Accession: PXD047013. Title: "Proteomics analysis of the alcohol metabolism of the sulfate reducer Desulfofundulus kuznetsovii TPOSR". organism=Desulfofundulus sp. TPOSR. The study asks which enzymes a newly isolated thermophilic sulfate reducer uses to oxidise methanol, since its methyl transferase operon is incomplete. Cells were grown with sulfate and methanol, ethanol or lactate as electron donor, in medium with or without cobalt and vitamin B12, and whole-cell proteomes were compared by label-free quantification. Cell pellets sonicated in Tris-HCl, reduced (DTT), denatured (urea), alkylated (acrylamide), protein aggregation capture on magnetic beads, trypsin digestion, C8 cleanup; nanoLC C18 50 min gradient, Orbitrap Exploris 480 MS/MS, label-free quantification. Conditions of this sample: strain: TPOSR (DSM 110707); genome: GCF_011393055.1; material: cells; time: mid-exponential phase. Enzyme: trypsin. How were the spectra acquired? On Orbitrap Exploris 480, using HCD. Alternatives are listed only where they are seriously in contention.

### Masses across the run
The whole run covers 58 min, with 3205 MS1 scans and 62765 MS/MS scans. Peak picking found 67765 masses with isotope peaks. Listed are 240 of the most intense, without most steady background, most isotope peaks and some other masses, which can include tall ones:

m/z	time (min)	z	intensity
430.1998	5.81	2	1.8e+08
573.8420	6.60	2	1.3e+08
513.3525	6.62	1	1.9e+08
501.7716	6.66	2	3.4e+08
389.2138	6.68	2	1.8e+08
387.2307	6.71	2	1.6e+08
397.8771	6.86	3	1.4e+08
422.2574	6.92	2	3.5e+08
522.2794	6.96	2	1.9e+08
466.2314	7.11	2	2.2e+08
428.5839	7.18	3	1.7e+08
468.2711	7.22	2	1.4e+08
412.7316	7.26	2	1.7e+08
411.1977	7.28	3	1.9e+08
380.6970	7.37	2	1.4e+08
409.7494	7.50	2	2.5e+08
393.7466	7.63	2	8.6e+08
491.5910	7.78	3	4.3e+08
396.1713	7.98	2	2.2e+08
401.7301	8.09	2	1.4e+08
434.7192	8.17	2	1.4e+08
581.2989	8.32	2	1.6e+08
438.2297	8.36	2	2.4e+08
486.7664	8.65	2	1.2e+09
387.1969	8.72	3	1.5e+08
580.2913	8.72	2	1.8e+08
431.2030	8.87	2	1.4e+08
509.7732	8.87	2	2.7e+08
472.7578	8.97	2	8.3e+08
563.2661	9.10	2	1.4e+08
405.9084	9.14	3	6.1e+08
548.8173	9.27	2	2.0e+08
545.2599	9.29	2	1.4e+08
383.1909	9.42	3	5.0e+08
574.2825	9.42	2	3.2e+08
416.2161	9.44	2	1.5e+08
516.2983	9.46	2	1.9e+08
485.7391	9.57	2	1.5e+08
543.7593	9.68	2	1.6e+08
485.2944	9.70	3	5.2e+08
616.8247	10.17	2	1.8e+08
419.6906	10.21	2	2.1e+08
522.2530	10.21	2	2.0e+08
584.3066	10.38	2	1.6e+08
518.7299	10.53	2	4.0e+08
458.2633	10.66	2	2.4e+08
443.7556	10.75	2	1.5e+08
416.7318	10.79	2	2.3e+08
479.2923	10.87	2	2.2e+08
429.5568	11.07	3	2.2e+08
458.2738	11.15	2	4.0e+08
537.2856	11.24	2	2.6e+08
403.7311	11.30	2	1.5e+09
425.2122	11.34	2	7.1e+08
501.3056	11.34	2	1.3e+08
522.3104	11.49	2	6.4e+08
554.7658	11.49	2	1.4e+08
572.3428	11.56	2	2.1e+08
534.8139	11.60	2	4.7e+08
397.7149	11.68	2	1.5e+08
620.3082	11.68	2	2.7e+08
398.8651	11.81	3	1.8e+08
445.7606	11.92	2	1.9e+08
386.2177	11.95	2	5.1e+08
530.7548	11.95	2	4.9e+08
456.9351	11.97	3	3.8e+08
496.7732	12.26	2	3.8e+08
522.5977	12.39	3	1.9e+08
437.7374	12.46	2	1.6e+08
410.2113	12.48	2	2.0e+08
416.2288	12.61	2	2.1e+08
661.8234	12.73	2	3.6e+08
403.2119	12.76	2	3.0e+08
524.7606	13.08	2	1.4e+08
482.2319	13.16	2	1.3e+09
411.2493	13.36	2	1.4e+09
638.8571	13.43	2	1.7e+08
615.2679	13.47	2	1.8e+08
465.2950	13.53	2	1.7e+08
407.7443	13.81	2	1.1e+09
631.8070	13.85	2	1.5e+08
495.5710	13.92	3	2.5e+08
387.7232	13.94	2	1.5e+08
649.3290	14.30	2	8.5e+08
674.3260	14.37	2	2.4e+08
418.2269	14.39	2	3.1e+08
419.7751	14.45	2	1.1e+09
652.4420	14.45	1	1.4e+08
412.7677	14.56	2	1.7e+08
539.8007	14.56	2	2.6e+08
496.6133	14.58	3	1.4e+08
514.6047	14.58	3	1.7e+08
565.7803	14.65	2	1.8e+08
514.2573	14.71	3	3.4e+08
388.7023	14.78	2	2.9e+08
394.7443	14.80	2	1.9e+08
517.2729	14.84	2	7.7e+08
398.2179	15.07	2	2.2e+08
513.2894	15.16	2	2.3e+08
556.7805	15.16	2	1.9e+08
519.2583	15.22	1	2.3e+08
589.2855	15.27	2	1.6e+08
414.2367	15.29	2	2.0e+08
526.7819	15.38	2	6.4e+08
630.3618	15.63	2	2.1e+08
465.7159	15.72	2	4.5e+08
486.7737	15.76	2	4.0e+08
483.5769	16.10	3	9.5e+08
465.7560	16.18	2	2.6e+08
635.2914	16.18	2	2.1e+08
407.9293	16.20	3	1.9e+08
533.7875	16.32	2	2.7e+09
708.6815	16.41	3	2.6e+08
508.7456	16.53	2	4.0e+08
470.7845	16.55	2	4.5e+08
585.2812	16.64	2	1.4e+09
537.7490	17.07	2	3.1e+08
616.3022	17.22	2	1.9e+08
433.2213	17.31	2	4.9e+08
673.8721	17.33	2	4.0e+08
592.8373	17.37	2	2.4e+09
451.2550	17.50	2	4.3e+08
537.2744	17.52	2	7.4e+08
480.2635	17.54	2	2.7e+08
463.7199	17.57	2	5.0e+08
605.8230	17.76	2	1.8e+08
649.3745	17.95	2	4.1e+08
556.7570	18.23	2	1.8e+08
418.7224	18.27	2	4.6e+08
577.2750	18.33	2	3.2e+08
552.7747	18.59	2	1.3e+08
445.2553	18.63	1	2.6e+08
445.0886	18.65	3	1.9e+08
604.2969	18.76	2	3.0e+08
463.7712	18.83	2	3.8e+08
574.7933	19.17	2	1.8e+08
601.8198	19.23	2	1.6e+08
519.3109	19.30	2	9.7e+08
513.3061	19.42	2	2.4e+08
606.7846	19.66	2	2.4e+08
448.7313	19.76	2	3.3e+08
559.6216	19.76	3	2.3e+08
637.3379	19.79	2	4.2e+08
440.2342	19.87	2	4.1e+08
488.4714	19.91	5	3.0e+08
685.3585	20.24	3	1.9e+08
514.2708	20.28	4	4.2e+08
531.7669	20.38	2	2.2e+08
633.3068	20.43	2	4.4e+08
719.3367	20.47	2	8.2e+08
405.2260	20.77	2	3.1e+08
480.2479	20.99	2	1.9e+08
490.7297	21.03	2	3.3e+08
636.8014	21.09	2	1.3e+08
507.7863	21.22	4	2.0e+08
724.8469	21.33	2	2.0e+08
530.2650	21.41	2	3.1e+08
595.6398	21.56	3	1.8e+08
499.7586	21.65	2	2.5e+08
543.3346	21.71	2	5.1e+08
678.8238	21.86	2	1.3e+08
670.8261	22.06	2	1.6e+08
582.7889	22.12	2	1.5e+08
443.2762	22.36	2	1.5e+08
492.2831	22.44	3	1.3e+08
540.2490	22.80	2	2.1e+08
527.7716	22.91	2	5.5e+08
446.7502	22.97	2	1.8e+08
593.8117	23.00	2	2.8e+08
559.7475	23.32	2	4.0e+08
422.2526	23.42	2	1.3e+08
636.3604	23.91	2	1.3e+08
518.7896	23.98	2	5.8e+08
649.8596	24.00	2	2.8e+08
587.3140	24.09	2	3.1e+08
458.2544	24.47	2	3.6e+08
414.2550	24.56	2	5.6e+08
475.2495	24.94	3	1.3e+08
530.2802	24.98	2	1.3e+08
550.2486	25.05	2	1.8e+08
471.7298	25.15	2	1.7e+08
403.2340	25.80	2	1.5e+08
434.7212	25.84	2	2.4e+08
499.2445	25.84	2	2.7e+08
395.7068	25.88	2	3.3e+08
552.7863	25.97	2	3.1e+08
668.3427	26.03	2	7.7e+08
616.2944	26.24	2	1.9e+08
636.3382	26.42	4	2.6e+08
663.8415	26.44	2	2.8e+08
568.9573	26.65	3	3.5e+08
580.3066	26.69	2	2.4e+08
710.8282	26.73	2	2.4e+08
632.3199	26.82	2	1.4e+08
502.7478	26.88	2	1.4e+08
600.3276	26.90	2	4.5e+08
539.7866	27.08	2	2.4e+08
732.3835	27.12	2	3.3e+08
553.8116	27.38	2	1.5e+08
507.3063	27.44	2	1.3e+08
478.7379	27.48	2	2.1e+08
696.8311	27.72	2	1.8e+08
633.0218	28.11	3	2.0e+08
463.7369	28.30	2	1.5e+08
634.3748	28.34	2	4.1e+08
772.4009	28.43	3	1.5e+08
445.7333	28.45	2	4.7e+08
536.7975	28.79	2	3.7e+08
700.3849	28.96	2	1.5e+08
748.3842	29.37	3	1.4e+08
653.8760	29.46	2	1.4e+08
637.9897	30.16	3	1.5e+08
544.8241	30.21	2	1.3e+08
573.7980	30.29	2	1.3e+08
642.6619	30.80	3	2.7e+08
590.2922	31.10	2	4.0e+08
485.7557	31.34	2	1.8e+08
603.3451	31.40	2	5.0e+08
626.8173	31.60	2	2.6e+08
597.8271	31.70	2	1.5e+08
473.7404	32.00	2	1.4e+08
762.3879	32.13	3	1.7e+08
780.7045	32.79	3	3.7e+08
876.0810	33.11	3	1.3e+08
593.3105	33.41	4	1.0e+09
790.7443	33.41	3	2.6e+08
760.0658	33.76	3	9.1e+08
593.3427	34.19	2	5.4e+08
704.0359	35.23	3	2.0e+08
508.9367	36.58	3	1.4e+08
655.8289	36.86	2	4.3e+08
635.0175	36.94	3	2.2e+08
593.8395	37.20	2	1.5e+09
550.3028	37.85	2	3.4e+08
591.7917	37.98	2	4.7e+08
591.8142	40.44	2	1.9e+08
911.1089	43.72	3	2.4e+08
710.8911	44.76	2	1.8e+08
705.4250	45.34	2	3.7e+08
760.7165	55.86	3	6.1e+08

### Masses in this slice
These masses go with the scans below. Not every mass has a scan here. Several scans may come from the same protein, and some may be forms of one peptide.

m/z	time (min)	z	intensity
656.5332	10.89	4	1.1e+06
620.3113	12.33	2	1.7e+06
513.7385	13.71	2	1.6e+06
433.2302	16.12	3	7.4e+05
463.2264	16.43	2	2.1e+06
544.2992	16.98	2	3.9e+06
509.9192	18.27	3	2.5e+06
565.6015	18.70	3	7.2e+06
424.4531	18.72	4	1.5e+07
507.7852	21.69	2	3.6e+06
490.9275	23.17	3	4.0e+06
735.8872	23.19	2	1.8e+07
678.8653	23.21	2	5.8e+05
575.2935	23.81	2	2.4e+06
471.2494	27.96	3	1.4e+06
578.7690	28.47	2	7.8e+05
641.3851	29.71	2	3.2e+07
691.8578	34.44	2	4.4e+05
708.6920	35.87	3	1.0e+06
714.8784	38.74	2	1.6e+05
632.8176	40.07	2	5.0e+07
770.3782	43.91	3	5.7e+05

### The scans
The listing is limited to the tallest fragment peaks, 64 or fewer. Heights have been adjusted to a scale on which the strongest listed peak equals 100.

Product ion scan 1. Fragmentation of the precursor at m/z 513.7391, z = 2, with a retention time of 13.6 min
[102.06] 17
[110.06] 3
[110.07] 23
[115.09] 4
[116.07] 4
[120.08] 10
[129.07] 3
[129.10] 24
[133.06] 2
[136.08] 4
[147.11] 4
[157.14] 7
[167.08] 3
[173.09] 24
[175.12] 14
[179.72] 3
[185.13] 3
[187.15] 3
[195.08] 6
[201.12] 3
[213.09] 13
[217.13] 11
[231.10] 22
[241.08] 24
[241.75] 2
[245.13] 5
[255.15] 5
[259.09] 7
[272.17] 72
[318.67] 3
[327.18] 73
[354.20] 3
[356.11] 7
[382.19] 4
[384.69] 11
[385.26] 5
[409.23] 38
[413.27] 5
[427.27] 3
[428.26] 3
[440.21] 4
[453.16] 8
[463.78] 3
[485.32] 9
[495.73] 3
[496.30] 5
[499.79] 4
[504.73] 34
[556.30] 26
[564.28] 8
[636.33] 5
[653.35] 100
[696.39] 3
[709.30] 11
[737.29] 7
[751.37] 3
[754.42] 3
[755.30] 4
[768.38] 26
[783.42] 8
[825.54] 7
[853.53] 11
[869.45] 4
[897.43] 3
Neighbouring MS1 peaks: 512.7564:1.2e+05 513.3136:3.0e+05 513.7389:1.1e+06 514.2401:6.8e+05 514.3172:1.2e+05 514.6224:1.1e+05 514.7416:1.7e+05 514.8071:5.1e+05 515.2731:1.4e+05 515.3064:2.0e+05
Candidate: EEDPFHPR 0.99
Protein: Heterodisulfide reductase (GFC01_12475, A0A6N7ISK2, Desulfofundulus thermobenzoicus)
Peaks accounted for: 175.12 -> y1 | 272.17 -> y2 | 409.23 -> y3 | 556.30 -> y4 | 653.35 -> y5 | 327.18 -> y5++ | 768.38 -> y6 | 384.69 -> y6++ | 897.43 -> y7 | 259.09 -> b2 | 755.30 -> b6 | 255.15 -> y2-NH3 | 636.33 -> y5-NH3 | 318.67 -> y5-NH3++ | 440.21 -> y7-H2O++ | 241.08 -> b2-H2O | 356.11 -> b3-H2O | 453.16 -> b4-H2O | 737.29 -> b6-H2O | 102.06 -> a1 | 231.10 -> a2 | 504.73 -> p-H2O++ | 213.09 -> internal DP | 217.13 -> internal PF-CO | 245.13 -> internal PF | 382.19 -> internal PFH | 110.07 -> immonium H | 120.08 -> immonium F

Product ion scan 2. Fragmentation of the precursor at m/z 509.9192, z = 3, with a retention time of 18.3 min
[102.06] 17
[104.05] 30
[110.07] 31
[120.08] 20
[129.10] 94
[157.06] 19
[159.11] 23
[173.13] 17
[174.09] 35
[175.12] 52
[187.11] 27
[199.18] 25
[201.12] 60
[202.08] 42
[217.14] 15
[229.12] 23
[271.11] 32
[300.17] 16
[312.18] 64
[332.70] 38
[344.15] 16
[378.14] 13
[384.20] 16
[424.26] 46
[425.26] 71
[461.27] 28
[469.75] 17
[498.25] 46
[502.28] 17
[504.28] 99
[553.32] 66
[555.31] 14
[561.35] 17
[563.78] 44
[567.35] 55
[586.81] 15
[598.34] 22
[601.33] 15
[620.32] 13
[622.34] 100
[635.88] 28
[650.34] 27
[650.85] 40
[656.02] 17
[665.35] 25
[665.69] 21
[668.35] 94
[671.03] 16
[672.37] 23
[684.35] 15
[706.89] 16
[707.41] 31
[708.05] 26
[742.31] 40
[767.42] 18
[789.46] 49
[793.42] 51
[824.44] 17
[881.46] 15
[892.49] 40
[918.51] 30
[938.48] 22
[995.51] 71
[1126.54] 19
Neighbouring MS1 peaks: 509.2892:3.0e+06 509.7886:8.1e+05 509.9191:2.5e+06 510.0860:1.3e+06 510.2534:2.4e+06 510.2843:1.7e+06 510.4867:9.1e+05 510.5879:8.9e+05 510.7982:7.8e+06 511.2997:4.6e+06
Candidate: NSSLMGGGGVDGAIHR 0.99
Protein: O-acetyl-ADP-ribose deacetylase (GFC01_14830, A0A6N7IUC8, Desulfofundulus thermobenzoicus)
Peaks accounted for: 175.12 -> y1 | 312.18 -> y2 | 425.26 -> y3 | 553.32 -> y5 | 668.35 -> y6 | 767.42 -> y7 | 824.44 -> y8 | 881.46 -> y9 | 938.48 -> y10 | 469.75 -> y10++ | 995.51 -> y11 | 1126.54 -> y12 | 563.78 -> y12++ | 620.32 -> y13++ | 202.08 -> b2 | 650.34 -> y6-H2O | 271.11 -> b3-H2O | 174.09 -> a2 | 104.05 -> immonium M | 110.07 -> immonium H

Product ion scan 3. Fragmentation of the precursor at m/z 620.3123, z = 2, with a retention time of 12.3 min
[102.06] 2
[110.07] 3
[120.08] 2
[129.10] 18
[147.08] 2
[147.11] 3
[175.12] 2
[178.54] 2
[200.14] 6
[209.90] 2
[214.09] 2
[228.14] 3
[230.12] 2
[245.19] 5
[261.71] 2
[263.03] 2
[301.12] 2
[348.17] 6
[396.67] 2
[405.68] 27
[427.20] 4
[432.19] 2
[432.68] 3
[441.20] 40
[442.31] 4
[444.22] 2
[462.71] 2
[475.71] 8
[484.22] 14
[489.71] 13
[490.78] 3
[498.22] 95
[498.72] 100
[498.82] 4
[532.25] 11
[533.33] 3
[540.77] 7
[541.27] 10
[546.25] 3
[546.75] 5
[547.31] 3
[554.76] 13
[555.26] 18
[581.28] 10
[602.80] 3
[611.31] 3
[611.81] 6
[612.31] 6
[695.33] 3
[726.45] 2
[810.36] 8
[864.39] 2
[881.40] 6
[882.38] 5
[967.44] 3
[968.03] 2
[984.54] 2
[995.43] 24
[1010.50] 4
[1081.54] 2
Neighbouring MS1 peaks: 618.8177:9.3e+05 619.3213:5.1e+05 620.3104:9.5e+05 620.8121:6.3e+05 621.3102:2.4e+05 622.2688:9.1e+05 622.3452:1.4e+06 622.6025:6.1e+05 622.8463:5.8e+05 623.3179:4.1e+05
Candidate: ASREHNDANIL 0.99
Protein: Ribose 5-phosphate isomerase B (SAMN02745219_02053, A0A1M6HMZ6, Desulfofundulus thermosubterraneus)
Peaks accounted for: 245.19 -> y2 | 1081.54 -> y9 | 541.27 -> y9++ | 444.22 -> b4 | 581.28 -> b5 | 695.33 -> b6 | 348.17 -> b6++ | 810.36 -> b7 | 405.68 -> b7++ | 881.40 -> b8 | 441.20 -> b8++ | 995.43 -> b9 | 498.22 -> b9++ | 554.76 -> b10++ | 427.20 -> b4-NH3 | 396.67 -> b7-H2O++ | 432.19 -> b8-H2O++ | 432.68 -> b8-NH3++ | 489.71 -> b9-NH3++ | 546.25 -> b10-NH3++ | 967.44 -> a9 | 611.31 -> p-H2O++ | 200.14 -> internal NI-CO | 228.14 -> internal NI | 102.06 -> immonium E | 110.07 -> immonium H | 498.72 -> b9++ isotope

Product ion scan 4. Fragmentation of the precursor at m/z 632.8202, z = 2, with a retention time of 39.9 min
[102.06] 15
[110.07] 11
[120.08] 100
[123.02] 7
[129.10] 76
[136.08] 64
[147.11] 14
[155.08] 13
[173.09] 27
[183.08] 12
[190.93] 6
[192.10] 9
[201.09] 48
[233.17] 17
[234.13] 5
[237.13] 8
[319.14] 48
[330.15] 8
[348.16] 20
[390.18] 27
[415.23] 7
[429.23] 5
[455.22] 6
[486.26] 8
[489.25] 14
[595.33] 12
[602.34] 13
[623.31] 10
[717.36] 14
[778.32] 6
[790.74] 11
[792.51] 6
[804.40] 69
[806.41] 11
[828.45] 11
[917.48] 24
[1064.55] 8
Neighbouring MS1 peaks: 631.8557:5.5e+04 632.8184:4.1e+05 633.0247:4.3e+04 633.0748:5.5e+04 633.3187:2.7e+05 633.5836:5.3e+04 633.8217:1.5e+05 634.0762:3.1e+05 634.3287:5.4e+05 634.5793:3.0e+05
Candidate: EAFLSDIVAHY 0.99
Protein: ATP synthase subunit delta (atpH, A0A1M6HNW3, Desulfofundulus thermosubterraneus)
Peaks accounted for: 319.14 -> y2 | 390.18 -> y3 | 489.25 -> y4 | 602.34 -> y5 | 717.36 -> y6 | 804.40 -> y7 | 917.48 -> y8 | 1064.55 -> y9 | 201.09 -> b2 | 348.16 -> b3 | 183.08 -> b2-H2O | 330.15 -> b3-H2O | 102.06 -> a1 | 173.09 -> a2 | 110.07 -> immonium H | 120.08 -> immonium F | 136.08 -> immonium Y

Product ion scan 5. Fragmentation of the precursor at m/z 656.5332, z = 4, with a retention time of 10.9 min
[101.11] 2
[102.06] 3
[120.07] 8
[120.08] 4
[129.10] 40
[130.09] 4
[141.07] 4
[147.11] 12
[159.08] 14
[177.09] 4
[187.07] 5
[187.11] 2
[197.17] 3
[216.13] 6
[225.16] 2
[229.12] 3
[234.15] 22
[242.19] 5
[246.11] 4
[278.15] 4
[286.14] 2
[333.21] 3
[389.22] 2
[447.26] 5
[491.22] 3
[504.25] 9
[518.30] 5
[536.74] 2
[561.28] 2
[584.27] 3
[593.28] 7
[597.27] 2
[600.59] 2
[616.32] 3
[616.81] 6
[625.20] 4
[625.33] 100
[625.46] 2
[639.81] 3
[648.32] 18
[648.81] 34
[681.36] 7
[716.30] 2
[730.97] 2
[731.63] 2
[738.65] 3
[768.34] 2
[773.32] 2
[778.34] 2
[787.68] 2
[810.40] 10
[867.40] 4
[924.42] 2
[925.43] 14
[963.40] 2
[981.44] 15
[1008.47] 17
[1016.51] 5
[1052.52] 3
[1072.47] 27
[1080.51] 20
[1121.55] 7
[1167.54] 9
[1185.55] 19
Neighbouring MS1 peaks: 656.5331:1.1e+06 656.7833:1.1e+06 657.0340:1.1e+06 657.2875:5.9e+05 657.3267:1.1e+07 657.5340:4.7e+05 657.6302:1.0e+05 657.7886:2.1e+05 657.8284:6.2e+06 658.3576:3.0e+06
Candidate: no reliable match

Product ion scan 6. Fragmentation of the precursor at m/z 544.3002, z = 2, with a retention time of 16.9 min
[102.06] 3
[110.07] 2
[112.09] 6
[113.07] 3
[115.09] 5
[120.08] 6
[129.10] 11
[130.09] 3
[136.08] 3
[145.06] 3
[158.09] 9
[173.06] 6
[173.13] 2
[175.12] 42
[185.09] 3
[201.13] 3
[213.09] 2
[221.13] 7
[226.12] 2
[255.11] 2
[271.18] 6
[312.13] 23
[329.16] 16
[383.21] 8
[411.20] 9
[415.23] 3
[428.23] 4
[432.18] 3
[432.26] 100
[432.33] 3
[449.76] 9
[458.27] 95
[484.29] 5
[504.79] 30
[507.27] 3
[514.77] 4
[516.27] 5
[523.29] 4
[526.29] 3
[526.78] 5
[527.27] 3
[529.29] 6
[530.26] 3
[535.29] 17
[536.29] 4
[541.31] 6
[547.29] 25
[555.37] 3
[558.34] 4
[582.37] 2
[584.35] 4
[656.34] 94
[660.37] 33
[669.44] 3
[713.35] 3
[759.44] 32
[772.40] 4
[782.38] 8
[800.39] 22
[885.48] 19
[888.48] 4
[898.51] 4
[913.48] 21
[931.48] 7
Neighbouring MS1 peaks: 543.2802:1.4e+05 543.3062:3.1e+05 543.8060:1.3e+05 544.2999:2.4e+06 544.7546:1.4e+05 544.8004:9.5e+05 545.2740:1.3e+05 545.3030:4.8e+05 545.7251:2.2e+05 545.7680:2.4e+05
Candidate: GDRVIDGSLR 0.99
Protein: ATP synthase subunit delta (atpH, A0A1M6HNW3, Desulfofundulus thermosubterraneus)
Peaks accounted for: 175.12 -> y1 | 432.26 -> y4 | 547.29 -> y5 | 660.37 -> y6 | 759.44 -> y7 | 458.27 -> y8++ | 173.06 -> b2 | 329.16 -> b3 | 428.23 -> b4 | 541.31 -> b5 | 656.34 -> b6 | 800.39 -> b8 | 913.48 -> b9 | 158.09 -> y1-NH3 | 271.18 -> y2-NH3 | 415.23 -> y4-NH3 | 530.26 -> y5-NH3 | 898.51 -> y8-NH3 | 449.76 -> y8-NH3++ | 507.27 -> y9-NH3++ | 312.13 -> b3-NH3 | 411.20 -> b4-NH3 | 782.38 -> b8-H2O | 145.06 -> a2 | 772.40 -> a8 | 885.48 -> a9 | 535.29 -> p-H2O++ | 173.13 -> internal SL-CO | 201.13 -> internal SL | 484.29 -> internal DRVI | 112.09 -> immonium R-NH3

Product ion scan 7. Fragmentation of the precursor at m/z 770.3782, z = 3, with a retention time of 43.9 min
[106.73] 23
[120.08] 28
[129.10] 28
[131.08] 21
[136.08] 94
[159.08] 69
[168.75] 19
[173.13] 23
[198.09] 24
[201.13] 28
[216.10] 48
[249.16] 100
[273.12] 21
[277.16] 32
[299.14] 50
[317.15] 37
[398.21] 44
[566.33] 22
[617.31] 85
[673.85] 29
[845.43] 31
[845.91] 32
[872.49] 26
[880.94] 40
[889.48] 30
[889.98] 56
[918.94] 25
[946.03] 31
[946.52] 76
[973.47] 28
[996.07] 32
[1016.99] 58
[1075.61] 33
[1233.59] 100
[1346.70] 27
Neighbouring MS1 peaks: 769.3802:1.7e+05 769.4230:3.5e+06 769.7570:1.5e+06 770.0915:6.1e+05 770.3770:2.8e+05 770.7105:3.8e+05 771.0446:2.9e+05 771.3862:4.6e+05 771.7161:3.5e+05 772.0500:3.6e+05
Candidate: YLSGQADLDLPMEEAEKLMR 0.90
Protein: Histidine kinase-like ATPase domain-containing protein (SAMN02745219_03304, A0A1M6M227, Desulfofundulus thermosubterraneus)
Peaks accounted for: 1233.59 -> y10 | 617.31 -> y10++ | 1346.70 -> y11 | 673.85 -> y11++ | 845.43 -> y14++ | 880.94 -> y15++ | 973.47 -> y17++ | 1016.99 -> y18++ | 277.16 -> b2 | 249.16 -> a2 | 173.13 -> internal LS-CO | 201.13 -> internal LS | 273.12 -> internal SGQ | 136.08 -> immonium Y

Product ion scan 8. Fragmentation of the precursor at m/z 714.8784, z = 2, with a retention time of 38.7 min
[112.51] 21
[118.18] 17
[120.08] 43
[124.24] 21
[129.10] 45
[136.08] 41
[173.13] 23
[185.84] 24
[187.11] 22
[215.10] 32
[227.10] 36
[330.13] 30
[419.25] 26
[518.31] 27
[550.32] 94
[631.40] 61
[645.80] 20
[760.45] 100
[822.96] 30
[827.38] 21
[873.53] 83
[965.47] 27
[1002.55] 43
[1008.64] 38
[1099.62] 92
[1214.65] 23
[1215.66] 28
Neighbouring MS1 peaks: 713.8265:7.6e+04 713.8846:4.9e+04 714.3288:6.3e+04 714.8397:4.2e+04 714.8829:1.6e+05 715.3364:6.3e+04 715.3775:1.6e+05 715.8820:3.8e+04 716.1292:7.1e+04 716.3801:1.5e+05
Candidate: VDDPELEIVLMR 0.99
Protein: ATP phosphoribosyltransferase (hisG, A0A1M6IHE6, Desulfofundulus thermosubterraneus)
Peaks accounted for: 419.25 -> y3 | 518.31 -> y4 | 631.40 -> y5 | 760.45 -> y6 | 873.53 -> y7 | 1002.55 -> y8 | 1099.62 -> y9 | 550.32 -> y9++ | 1214.65 -> y10 | 215.10 -> b2 | 330.13 -> b3 | 187.11 -> a2 | 227.10 -> internal PE | 1215.66 -> y10 isotope

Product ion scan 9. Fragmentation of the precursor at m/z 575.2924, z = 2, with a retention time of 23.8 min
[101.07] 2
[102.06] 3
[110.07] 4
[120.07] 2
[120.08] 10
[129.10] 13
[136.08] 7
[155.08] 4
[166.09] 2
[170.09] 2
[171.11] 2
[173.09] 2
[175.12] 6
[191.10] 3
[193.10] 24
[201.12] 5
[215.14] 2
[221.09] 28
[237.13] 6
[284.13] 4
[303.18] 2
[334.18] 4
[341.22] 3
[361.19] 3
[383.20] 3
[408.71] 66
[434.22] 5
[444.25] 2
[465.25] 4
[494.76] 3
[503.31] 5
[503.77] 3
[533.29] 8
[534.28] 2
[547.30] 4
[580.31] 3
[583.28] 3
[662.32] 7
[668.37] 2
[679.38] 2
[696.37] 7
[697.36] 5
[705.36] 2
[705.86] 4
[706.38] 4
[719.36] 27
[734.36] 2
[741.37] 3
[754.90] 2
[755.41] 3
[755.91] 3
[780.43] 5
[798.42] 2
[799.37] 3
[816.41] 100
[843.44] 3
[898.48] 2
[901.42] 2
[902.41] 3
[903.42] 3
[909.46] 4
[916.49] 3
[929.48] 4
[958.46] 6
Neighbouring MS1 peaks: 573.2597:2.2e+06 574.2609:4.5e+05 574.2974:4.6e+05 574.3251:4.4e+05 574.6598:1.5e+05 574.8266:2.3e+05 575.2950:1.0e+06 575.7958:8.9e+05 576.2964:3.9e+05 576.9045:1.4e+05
Candidate: GYLPGEVMQR 0.99
Protein: NADH-quinone oxidoreductase subunit E (SAMN02745219_03255, A0A1M6LVU2, Desulfofundulus thermosubterraneus)
Peaks accounted for: 175.12 -> y1 | 303.18 -> y2 | 434.22 -> y3 | 533.29 -> y4 | 662.32 -> y5 | 719.36 -> y6 | 816.41 -> y7 | 408.71 -> y7++ | 929.48 -> y8 | 465.25 -> y8++ | 221.09 -> b2 | 334.18 -> b3 | 799.37 -> y7-NH3 | 193.10 -> a2 | 155.08 -> internal PG | 284.13 -> internal PGE | 383.20 -> internal PGEV | 101.07 -> immonium Q | 102.06 -> immonium E | 136.08 -> immonium Y

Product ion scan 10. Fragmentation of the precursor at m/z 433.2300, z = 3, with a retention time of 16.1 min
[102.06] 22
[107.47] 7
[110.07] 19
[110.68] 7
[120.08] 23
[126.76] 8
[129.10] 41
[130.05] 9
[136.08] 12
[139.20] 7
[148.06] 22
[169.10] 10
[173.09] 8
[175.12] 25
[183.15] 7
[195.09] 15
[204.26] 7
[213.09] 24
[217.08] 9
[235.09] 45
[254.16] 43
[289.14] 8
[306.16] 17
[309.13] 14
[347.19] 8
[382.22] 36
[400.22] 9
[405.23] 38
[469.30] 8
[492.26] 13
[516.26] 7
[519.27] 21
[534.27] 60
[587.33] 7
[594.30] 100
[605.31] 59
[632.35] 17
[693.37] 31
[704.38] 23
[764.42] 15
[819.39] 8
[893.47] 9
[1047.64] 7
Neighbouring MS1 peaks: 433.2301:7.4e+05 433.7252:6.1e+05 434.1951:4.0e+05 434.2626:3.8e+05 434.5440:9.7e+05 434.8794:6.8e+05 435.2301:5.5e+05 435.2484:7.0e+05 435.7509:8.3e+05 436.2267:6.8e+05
Candidate: RPQPDVAEVMR 0.99
Protein: Anti-sigma factor antagonist (GFC01_14685, A0A6N7IVA7, Desulfofundulus thermobenzoicus)
Peaks accounted for: 175.12 -> y1 | 306.16 -> y2 | 405.23 -> y3 | 534.27 -> y4 | 605.31 -> y5 | 704.38 -> y6 | 819.39 -> y7 | 254.16 -> b2 | 382.22 -> b3 | 594.30 -> b5 | 693.37 -> b6 | 347.19 -> b6++ | 764.42 -> b7 | 893.47 -> b8 | 289.14 -> y2-NH3 | 516.26 -> y4-H2O | 213.09 -> internal PD | 102.06 -> immonium E

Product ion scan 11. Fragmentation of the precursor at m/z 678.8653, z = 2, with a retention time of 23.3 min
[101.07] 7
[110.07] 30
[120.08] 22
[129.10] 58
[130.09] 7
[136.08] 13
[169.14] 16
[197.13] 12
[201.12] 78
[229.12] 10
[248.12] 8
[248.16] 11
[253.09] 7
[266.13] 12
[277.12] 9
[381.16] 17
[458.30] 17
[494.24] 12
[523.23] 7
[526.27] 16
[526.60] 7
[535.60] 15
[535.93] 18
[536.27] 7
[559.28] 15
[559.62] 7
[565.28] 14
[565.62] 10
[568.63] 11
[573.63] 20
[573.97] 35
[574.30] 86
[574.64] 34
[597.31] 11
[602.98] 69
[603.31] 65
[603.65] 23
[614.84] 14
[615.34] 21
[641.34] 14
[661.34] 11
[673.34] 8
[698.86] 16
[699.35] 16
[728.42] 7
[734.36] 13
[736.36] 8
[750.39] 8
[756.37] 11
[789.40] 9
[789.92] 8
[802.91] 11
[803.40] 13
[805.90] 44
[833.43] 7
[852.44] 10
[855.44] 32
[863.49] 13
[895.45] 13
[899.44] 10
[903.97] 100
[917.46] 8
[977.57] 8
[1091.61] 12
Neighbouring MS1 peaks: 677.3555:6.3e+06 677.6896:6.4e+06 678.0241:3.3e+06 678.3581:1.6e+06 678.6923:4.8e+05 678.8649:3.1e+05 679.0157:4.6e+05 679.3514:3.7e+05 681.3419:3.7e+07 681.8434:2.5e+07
Candidate: GAHDIIEYPLTK 0.99
Protein: ATP phosphoribosyltransferase (hisG, A0A1M6IHE6, Desulfofundulus thermosubterraneus)
Peaks accounted for: 248.16 -> y2 | 458.30 -> y4 | 750.39 -> y6 | 863.49 -> y7 | 1091.61 -> y9 | 614.84 -> y10++ | 266.13 -> b3 | 381.16 -> b4 | 494.24 -> b5 | 736.36 -> b7 | 899.44 -> b8 | 129.10 -> y1-H2O | 130.09 -> y1-NH3 | 641.34 -> y11-H2O++ | 248.12 -> b3-H2O | 101.07 -> a2 | 110.07 -> immonium H | 136.08 -> immonium Y

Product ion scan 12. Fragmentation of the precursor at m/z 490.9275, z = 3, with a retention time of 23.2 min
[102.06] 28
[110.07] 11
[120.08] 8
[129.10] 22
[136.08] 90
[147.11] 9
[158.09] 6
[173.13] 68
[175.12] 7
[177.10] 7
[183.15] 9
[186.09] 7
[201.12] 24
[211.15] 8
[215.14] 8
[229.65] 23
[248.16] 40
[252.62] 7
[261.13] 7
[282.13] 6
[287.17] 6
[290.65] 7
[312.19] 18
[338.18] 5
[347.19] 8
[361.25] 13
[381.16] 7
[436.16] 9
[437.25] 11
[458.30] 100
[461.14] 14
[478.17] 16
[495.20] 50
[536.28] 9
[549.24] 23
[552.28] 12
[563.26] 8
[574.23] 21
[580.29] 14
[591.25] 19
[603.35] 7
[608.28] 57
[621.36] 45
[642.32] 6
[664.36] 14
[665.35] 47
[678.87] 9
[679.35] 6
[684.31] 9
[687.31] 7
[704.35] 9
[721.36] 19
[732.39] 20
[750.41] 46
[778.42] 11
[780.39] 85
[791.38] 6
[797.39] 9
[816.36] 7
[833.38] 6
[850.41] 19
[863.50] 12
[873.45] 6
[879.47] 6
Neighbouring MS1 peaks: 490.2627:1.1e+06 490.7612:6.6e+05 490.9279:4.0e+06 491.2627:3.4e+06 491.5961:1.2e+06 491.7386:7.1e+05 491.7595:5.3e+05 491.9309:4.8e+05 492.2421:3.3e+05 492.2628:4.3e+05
Against scan 11, this peptide measures about 114.04 Da heavier. The peaks in common include scan 11's y2, y4 and y7. Moved by the same mass: scan 11's b4 to 495.20 (b5 here), b5 to 608.28 (b6 here), b7 to 850.41 (b8 here).
Candidate: NGAHDIIEYPLTK 0.99
Protein: ATP phosphoribosyltransferase (hisG, A0A1M6IHE6, Desulfofundulus thermosubterraneus)
Peaks accounted for: 147.11 -> y1 | 248.16 -> y2 | 361.25 -> y3 | 458.30 -> y4 | 229.65 -> y4++ | 621.36 -> y5 | 750.41 -> y6 | 863.50 -> y7 | 678.87 -> y12++ | 495.20 -> b5 | 608.28 -> b6 | 721.36 -> b7 | 850.41 -> b8 | 129.10 -> y1-H2O | 603.35 -> y5-H2O | 732.39 -> y6-H2O | 478.17 -> b5-NH3 | 591.25 -> b6-NH3 | 704.35 -> b7-NH3 | 833.38 -> b8-NH3 | 580.29 -> a6 | 183.15 -> internal PL-CO | 211.15 -> internal PL | 215.14 -> internal LT | 312.19 -> internal PLT | 381.16 -> internal GAHD | 102.06 -> immonium E | 110.07 -> immonium H | 136.08 -> immonium Y

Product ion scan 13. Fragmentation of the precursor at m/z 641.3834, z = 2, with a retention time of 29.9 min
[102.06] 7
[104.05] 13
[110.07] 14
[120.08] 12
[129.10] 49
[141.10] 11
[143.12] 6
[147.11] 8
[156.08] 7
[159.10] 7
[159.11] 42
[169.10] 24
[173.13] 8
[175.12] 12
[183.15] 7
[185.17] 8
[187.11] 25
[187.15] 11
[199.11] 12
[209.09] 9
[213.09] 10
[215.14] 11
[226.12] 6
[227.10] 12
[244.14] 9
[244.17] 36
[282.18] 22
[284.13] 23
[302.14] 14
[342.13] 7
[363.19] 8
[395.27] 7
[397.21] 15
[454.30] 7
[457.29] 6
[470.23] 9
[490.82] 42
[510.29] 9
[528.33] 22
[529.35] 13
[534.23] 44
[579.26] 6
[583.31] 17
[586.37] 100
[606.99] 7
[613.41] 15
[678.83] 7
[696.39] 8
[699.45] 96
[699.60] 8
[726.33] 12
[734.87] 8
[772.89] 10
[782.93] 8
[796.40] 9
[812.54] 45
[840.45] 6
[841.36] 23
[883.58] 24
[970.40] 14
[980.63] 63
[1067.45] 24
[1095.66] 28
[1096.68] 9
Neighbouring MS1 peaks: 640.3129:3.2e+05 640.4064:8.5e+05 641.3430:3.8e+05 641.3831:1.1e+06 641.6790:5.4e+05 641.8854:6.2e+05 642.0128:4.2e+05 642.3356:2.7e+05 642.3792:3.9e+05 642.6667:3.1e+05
Candidate: SVDPALIGGVVVR 0.99
Protein: ATP synthase subunit delta (atpH, A0A1M6HNW3, Desulfofundulus thermosubterraneus)
Peaks accounted for: 175.12 -> y1 | 529.35 -> y5 | 586.37 -> y6 | 699.45 -> y7 | 812.54 -> y8 | 883.58 -> y9 | 980.63 -> y10 | 490.82 -> y10++ | 1095.66 -> y11 | 187.11 -> b2 | 302.14 -> b3 | 470.23 -> b5 | 583.31 -> b6 | 696.39 -> b7 | 169.10 -> b2-H2O | 284.13 -> b3-H2O | 159.11 -> a2 | 213.09 -> internal DP | 282.18 -> internal PAL | 397.21 -> internal DPAL

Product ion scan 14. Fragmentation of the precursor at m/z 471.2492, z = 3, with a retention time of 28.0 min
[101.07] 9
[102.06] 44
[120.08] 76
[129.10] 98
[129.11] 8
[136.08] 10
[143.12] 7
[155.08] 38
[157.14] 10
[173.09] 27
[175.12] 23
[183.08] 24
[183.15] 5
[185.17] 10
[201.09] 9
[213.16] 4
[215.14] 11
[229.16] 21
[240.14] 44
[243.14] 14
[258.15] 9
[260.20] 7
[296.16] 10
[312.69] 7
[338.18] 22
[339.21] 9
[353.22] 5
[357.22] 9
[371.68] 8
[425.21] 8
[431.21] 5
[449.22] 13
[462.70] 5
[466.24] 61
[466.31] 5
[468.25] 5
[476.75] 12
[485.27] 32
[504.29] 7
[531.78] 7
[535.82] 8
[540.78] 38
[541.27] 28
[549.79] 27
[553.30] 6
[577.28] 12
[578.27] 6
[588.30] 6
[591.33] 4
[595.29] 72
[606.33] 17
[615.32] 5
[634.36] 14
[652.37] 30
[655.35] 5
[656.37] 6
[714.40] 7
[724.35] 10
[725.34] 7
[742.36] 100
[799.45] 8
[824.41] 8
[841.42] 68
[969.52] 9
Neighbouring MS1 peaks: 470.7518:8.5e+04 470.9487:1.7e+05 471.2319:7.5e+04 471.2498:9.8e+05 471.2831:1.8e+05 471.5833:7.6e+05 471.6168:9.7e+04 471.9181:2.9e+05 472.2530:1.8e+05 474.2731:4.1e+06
Candidate: EALEKVFEQYR 0.99
Protein: NADH-quinone oxidoreductase subunit E (SAMN02745219_03255, A0A1M6LVU2, Desulfofundulus thermosubterraneus)
Peaks accounted for: 175.12 -> y1 | 338.18 -> y2 | 466.24 -> y3 | 595.29 -> y4 | 742.36 -> y5 | 371.68 -> y5++ | 841.42 -> y6 | 969.52 -> y7 | 485.27 -> y7++ | 549.79 -> y8++ | 606.33 -> y9++ | 201.09 -> b2 | 449.22 -> y3-NH3 | 577.28 -> y4-H2O | 724.35 -> y5-H2O | 824.41 -> y6-NH3 | 476.75 -> y7-NH3++ | 540.78 -> y8-H2O++ | 541.27 -> y8-NH3++ | 183.08 -> b2-H2O | 296.16 -> b3-H2O | 425.21 -> b4-H2O | 553.30 -> b5-H2O | 652.37 -> b6-H2O | 799.45 -> b7-H2O | 102.06 -> a1 | 173.09 -> a2 | 215.14 -> internal LE-CO | 240.14 -> internal EK-H2O | 243.14 -> internal LE | 258.15 -> internal EK | 339.21 -> internal EKV-H2O | 357.22 -> internal EKV | 504.29 -> internal EKVF | 101.07 -> immonium Q | 120.08 -> immonium F | 129.11 -> immonium R | 136.08 -> immonium Y

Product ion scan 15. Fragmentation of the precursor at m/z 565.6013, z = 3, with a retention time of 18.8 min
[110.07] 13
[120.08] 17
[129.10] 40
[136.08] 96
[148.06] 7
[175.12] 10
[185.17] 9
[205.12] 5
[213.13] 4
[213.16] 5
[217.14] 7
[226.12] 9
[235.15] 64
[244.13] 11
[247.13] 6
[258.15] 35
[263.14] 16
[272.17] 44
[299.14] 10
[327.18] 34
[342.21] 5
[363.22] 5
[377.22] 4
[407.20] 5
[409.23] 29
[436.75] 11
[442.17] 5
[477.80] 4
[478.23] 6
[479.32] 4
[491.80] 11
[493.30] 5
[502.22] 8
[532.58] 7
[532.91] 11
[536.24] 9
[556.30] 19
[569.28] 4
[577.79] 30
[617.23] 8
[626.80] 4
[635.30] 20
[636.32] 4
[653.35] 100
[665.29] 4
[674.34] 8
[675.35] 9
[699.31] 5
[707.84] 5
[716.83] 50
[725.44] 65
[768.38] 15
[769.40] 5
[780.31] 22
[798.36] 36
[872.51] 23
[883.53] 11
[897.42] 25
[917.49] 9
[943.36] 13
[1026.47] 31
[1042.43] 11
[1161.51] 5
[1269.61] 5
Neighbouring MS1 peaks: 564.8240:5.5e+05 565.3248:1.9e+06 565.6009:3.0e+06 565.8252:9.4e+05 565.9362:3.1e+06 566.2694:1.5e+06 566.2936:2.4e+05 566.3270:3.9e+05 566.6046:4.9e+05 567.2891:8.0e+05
Relative to scan 1, the neutral mass is about 668.32 Da heavier. Recurring here: that scan's y1, y2, y3, y4, y5, y5++, y6 and y7.
Candidate: VYYDKEEDPFHPR 0.99
Protein: Heterodisulfide reductase (GFC01_12475, A0A6N7ISK2, Desulfofundulus thermobenzoicus)
Peaks accounted for: 175.12 -> y1 | 272.17 -> y2 | 409.23 -> y3 | 205.12 -> y3++ | 556.30 -> y4 | 653.35 -> y5 | 327.18 -> y5++ | 768.38 -> y6 | 897.42 -> y7 | 1026.47 -> y8 | 577.79 -> y9++ | 635.30 -> y10++ | 716.83 -> y11++ | 478.23 -> y11+++ | 532.58 -> y12+++ | 263.14 -> b2 | 798.36 -> b6 | 1042.43 -> b8 | 636.32 -> y5-NH3 | 235.15 -> a2 | 244.13 -> internal DK | 258.15 -> internal KE | 407.20 -> internal YDK | 442.17 -> internal YYD | 502.22 -> internal DKEE | 536.24 -> internal YDKE | 110.07 -> immonium H | 120.08 -> immonium F | 136.08 -> immonium Y | 532.91 -> y12+++ isotope

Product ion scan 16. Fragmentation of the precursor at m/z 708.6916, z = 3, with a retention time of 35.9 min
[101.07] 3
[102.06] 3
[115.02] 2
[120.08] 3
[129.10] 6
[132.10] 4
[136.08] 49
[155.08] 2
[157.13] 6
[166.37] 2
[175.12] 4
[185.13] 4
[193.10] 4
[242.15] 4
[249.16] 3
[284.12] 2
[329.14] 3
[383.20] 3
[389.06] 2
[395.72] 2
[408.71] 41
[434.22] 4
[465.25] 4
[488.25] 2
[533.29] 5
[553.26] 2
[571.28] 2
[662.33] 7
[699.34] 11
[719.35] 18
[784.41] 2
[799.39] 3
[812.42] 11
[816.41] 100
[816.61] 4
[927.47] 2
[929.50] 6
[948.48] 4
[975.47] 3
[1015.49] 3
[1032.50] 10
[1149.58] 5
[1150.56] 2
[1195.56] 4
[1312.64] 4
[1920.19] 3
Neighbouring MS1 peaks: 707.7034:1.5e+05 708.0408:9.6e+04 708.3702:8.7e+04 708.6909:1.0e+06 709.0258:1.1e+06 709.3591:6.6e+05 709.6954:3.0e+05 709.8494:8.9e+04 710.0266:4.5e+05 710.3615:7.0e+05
Against scan 9, this peptide measures about 974.48 Da heavier. Recurring here: that scan's y3, y4, y5, y6, y7, y7++, y8 and y8++. Shifted by that mass: that scan's b2 to 1195.56 (b10 here).
Candidate: LQEAQEIYGYLPGEVMQR 0.99
Protein: NADH-quinone oxidoreductase subunit E (SAMN02745219_03255, A0A1M6LVU2, Desulfofundulus thermosubterraneus)
Peaks accounted for: 175.12 -> y1 | 434.22 -> y3 | 533.29 -> y4 | 662.33 -> y5 | 719.35 -> y6 | 816.41 -> y7 | 408.71 -> y7++ | 929.50 -> y8 | 465.25 -> y8++ | 1149.58 -> y10 | 1312.64 -> y11 | 242.15 -> b2 | 699.34 -> b6 | 812.42 -> b7 | 975.47 -> b8 | 1032.50 -> b9 | 1195.56 -> b10 | 553.26 -> b5-NH3 | 1015.49 -> b9-NH3 | 155.08 -> internal PG | 284.12 -> internal PGE | 329.14 -> internal QEA | 383.20 -> internal PGEV | 101.07 -> immonium Q | 102.06 -> immonium E | 136.08 -> immonium Y

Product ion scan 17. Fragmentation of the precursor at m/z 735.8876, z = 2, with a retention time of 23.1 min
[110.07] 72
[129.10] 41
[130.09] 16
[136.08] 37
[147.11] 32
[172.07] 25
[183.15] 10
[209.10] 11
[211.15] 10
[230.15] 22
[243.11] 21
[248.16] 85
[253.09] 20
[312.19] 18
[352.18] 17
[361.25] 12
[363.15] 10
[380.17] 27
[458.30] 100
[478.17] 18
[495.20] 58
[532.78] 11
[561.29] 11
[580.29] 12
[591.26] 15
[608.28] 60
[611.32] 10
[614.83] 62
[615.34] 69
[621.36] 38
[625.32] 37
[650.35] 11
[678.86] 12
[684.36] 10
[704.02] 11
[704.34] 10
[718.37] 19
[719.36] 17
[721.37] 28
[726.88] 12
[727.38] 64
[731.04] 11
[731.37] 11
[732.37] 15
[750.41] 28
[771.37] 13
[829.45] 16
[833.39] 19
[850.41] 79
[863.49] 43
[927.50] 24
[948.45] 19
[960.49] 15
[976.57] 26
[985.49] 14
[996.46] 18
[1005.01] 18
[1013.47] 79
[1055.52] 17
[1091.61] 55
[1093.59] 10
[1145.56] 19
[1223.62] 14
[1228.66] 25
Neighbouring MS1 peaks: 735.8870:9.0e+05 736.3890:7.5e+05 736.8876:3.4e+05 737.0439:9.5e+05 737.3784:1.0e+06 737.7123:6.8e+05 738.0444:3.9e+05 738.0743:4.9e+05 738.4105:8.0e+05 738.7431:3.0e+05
Same neutral mass as scan 12, at another charge and at about the same time. Recurring here: scan 12's y1, y2, y3, y4, y5, y6, y7 and y12++.
Candidate: NGAHDIIEYPLTK 0.99
Protein: ATP phosphoribosyltransferase (hisG, A0A1M6IHE6, Desulfofundulus thermosubterraneus)
Peaks accounted for: 147.11 -> y1 | 248.16 -> y2 | 361.25 -> y3 | 458.30 -> y4 | 621.36 -> y5 | 750.41 -> y6 | 863.49 -> y7 | 976.57 -> y8 | 1091.61 -> y9 | 1228.66 -> y10 | 614.83 -> y10++ | 650.35 -> y11++ | 678.86 -> y12++ | 172.07 -> b2 | 243.11 -> b3 | 380.17 -> b4 | 495.20 -> b5 | 608.28 -> b6 | 721.37 -> b7 | 850.41 -> b8 | 1013.47 -> b9 | 1223.62 -> b11 | 129.10 -> y1-H2O | 130.09 -> y1-NH3 | 230.15 -> y2-H2O | 363.15 -> b4-NH3 | 478.17 -> b5-NH3 | 591.26 -> b6-NH3 | 704.34 -> b7-NH3 | 833.39 -> b8-NH3 | 352.18 -> a4 | 580.29 -> a6 | 726.88 -> p-H2O++ | 727.38 -> p-NH3++ | 183.15 -> internal PL-CO | 209.10 -> internal AH | 211.15 -> internal PL | 253.09 -> internal HD | 312.19 -> internal PLT | 110.07 -> immonium H | 136.08 -> immonium Y | 615.34 -> y10++ isotope

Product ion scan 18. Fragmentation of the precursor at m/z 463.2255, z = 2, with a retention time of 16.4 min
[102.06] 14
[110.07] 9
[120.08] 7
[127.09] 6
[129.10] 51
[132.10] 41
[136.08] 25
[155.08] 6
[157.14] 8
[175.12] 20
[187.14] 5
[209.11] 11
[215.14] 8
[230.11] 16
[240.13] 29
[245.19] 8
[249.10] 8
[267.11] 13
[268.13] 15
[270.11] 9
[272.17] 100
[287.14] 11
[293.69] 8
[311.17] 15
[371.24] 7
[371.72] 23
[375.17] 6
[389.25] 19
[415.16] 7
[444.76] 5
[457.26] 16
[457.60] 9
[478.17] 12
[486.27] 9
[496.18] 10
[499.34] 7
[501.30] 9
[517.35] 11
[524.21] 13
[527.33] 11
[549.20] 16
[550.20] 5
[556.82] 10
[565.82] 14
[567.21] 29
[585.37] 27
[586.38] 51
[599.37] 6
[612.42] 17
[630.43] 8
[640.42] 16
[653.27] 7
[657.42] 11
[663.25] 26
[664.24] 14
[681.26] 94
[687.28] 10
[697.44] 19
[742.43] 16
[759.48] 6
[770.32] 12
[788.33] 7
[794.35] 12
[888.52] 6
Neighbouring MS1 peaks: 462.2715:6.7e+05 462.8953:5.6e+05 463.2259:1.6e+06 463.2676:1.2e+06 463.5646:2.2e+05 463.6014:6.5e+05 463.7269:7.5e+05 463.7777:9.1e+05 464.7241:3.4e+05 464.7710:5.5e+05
Relative to scan 3, this peptide measures about 314.17 Da lighter. Shared peaks include that scan's y2. Moved by the same mass: scan 3's b5 to 267.11 (b2 here), b7 to 496.18 (b4 here), b8 to 567.21 (b5 here), b9 to 681.26 (b6 here).
Candidate: EHNDANIL 0.98
Protein: Ribose 5-phosphate isomerase B (SAMN02745219_02053, A0A1M6HMZ6, Desulfofundulus thermosubterraneus)
Peaks accounted for: 132.10 -> y1 | 245.19 -> y2 | 267.11 -> b2 | 496.18 -> b4 | 567.21 -> b5 | 681.26 -> b6 | 794.35 -> b7 | 249.10 -> b2-H2O | 478.17 -> b4-H2O | 549.20 -> b5-H2O | 550.20 -> b5-NH3 | 663.25 -> b6-H2O | 664.24 -> b6-NH3 | 102.06 -> a1 | 653.27 -> a6 | 415.16 -> internal NDAN | 110.07 -> immonium H

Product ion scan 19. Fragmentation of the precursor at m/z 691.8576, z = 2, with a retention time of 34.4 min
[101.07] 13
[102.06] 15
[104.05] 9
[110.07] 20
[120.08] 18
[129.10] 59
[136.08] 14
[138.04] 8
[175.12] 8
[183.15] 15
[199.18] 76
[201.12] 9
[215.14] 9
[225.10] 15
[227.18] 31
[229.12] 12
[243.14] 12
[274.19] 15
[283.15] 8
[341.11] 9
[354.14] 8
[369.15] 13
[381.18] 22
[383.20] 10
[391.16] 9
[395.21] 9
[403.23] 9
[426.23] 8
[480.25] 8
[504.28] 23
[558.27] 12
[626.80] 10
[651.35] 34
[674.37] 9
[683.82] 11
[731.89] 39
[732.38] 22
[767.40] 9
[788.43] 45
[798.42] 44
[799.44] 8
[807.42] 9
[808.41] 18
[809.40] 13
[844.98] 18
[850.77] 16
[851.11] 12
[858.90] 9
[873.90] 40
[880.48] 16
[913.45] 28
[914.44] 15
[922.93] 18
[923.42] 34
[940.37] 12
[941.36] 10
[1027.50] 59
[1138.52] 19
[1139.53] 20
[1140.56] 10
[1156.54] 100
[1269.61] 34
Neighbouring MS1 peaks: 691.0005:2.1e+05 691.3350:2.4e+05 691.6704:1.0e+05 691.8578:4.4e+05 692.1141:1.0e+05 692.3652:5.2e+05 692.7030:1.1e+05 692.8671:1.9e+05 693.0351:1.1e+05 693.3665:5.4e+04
Candidate: ILENDFFTEVR 0.99
Protein: O-acetyl-ADP-ribose deacetylase (GFC01_14830, A0A6N7IUC8, Desulfofundulus thermobenzoicus)
Peaks accounted for: 175.12 -> y1 | 274.19 -> y2 | 403.23 -> y3 | 504.28 -> y4 | 651.35 -> y5 | 798.42 -> y6 | 913.45 -> y7 | 1027.50 -> y8 | 1156.54 -> y9 | 1269.61 -> y10 | 227.18 -> b2 | 732.38 -> b6 | 1138.52 -> y9-H2O | 1139.53 -> y9-NH3 | 626.80 -> y10-NH3++ | 199.18 -> a2 | 201.12 -> internal EV-CO | 215.14 -> internal LE-CO | 229.12 -> internal EV | 243.14 -> internal LE | 102.06 -> immonium E | 120.08 -> immonium F

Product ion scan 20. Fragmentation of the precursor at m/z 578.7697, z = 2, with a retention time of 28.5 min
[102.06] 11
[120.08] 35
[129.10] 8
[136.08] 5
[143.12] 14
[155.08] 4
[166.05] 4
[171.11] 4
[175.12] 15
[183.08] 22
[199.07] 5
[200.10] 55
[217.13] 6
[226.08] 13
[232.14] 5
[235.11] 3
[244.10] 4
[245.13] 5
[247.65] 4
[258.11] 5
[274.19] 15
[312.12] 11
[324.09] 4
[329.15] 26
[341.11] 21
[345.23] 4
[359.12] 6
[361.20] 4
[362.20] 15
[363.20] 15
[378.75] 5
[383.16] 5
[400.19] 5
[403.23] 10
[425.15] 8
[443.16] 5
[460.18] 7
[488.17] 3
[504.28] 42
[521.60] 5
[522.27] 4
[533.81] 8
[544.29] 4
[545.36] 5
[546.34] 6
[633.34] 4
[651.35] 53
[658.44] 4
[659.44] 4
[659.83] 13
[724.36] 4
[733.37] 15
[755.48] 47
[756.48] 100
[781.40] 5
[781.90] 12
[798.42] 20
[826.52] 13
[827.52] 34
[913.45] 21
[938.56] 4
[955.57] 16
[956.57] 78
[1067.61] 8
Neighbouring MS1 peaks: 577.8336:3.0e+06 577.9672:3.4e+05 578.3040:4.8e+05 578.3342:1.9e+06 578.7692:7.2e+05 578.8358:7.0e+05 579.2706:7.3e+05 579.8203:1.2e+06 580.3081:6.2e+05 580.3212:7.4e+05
Compared with scan 19, the neutral mass is about 226.18 Da lighter. Shared peaks include scan 19's y1, y2, y3, y4, y5, y6 and y7.
Candidate: ENDFFTEVR 0.99
Protein: O-acetyl-ADP-ribose deacetylase (GFC01_14830, A0A6N7IUC8, Desulfofundulus thermobenzoicus)
Peaks accounted for: 175.12 -> y1 | 274.19 -> y2 | 403.23 -> y3 | 504.28 -> y4 | 651.35 -> y5 | 798.42 -> y6 | 913.45 -> y7 | 244.10 -> b2 | 359.12 -> b3 | 633.34 -> y5-H2O | 781.40 -> y6-NH3 | 226.08 -> b2-H2O | 341.11 -> b3-H2O | 102.06 -> a1 | 120.08 -> immonium F

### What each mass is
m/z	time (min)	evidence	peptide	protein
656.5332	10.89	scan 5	unlabelled	-
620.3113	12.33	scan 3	ASREHNDANIL	Ribose 5-phosphate isomerase B (A0A1M6HMZ6)
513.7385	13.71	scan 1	EEDPFHPR	Heterodisulfide reductase (A0A6N7ISK2)
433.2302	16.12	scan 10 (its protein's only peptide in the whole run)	RPQPDVAEVMR	Anti-sigma factor antagonist (A0A6N7IVA7) (rests on one peptide)
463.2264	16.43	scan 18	EHNDANIL	Ribose 5-phosphate isomerase B (A0A1M6HMZ6)
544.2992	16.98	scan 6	GDRVIDGSLR	atpH
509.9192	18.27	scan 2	NSSLMGGGGVDGAIHR	O-acetyl-ADP-ribose deacetylase (A0A6N7IUC8)
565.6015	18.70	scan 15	VYYDKEEDPFHPR	Heterodisulfide reductase (A0A6N7ISK2)
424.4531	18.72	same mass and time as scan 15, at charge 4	VYYDKEEDPFHPR	Heterodisulfide reductase (A0A6N7ISK2)
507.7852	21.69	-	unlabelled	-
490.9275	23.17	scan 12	NGAHDIIEYPLTK	hisG
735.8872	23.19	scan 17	NGAHDIIEYPLTK	hisG
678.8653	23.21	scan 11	GAHDIIEYPLTK	hisG
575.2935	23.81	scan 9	GYLPGEVMQR	NADH-quinone oxidoreductase subunit E (A0A1M6LVU2)
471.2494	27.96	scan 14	EALEKVFEQYR	NADH-quinone oxidoreductase subunit E (A0A1M6LVU2)
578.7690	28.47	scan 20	ENDFFTEVR	O-acetyl-ADP-ribose deacetylase (A0A6N7IUC8)
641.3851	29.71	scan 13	SVDPALIGGVVVR	atpH
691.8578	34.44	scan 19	ILENDFFTEVR	O-acetyl-ADP-ribose deacetylase (A0A6N7IUC8)
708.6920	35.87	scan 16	LQEAQEIYGYLPGEVMQR	NADH-quinone oxidoreductase subunit E (A0A1M6LVU2)
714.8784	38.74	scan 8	VDDPELEIVLMR	hisG
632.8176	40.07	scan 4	EAFLSDIVAHY	atpH
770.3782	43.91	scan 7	YLSGQADLDLPMEEAEKLMR	Histidine kinase-like ATPase domain-containing protein (A0A1M6M227)

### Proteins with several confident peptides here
- Scans 1 and 15: 2 peptides of Heterodisulfide reductase (GFC01_12475, A0A6N7ISK2, Desulfofundulus thermobenzoicus). These scans cover residues 162-174 of its 296 residues.
- Scans 2, 19 and 20: 3 peptides of O-acetyl-ADP-ribose deacetylase (GFC01_14830, A0A6N7IUC8, Desulfofundulus thermobenzoicus). These scans cover residues 30-45 and 150-160 of its 185 residues.
- Scans 3 and 18: 2 peptides of Ribose 5-phosphate isomerase B (SAMN02745219_02053, A0A1M6HMZ6, Desulfofundulus thermosubterraneus). These scans cover residues 94-104 of its 196 residues.
- Scans 4, 6 and 13: 3 peptides of ATP synthase subunit delta (atpH, A0A1M6HNW3, Desulfofundulus thermosubterraneus). These scans cover residues 87-97, 143-155 and 157-166 of its 180 residues.
- Scans 8, 11, 12 and 17: 3 peptides of ATP phosphoribosyltransferase (hisG, A0A1M6IHE6, Desulfofundulus thermosubterraneus). These scans cover residues 38-49 and 274-286 of its 289 residues.
- Scans 9, 14 and 16: 3 peptides of NADH-quinone oxidoreductase subunit E (SAMN02745219_03255, A0A1M6LVU2, Desulfofundulus thermosubterraneus). These scans cover residues 15-25 and 35-52 of its 161 residues.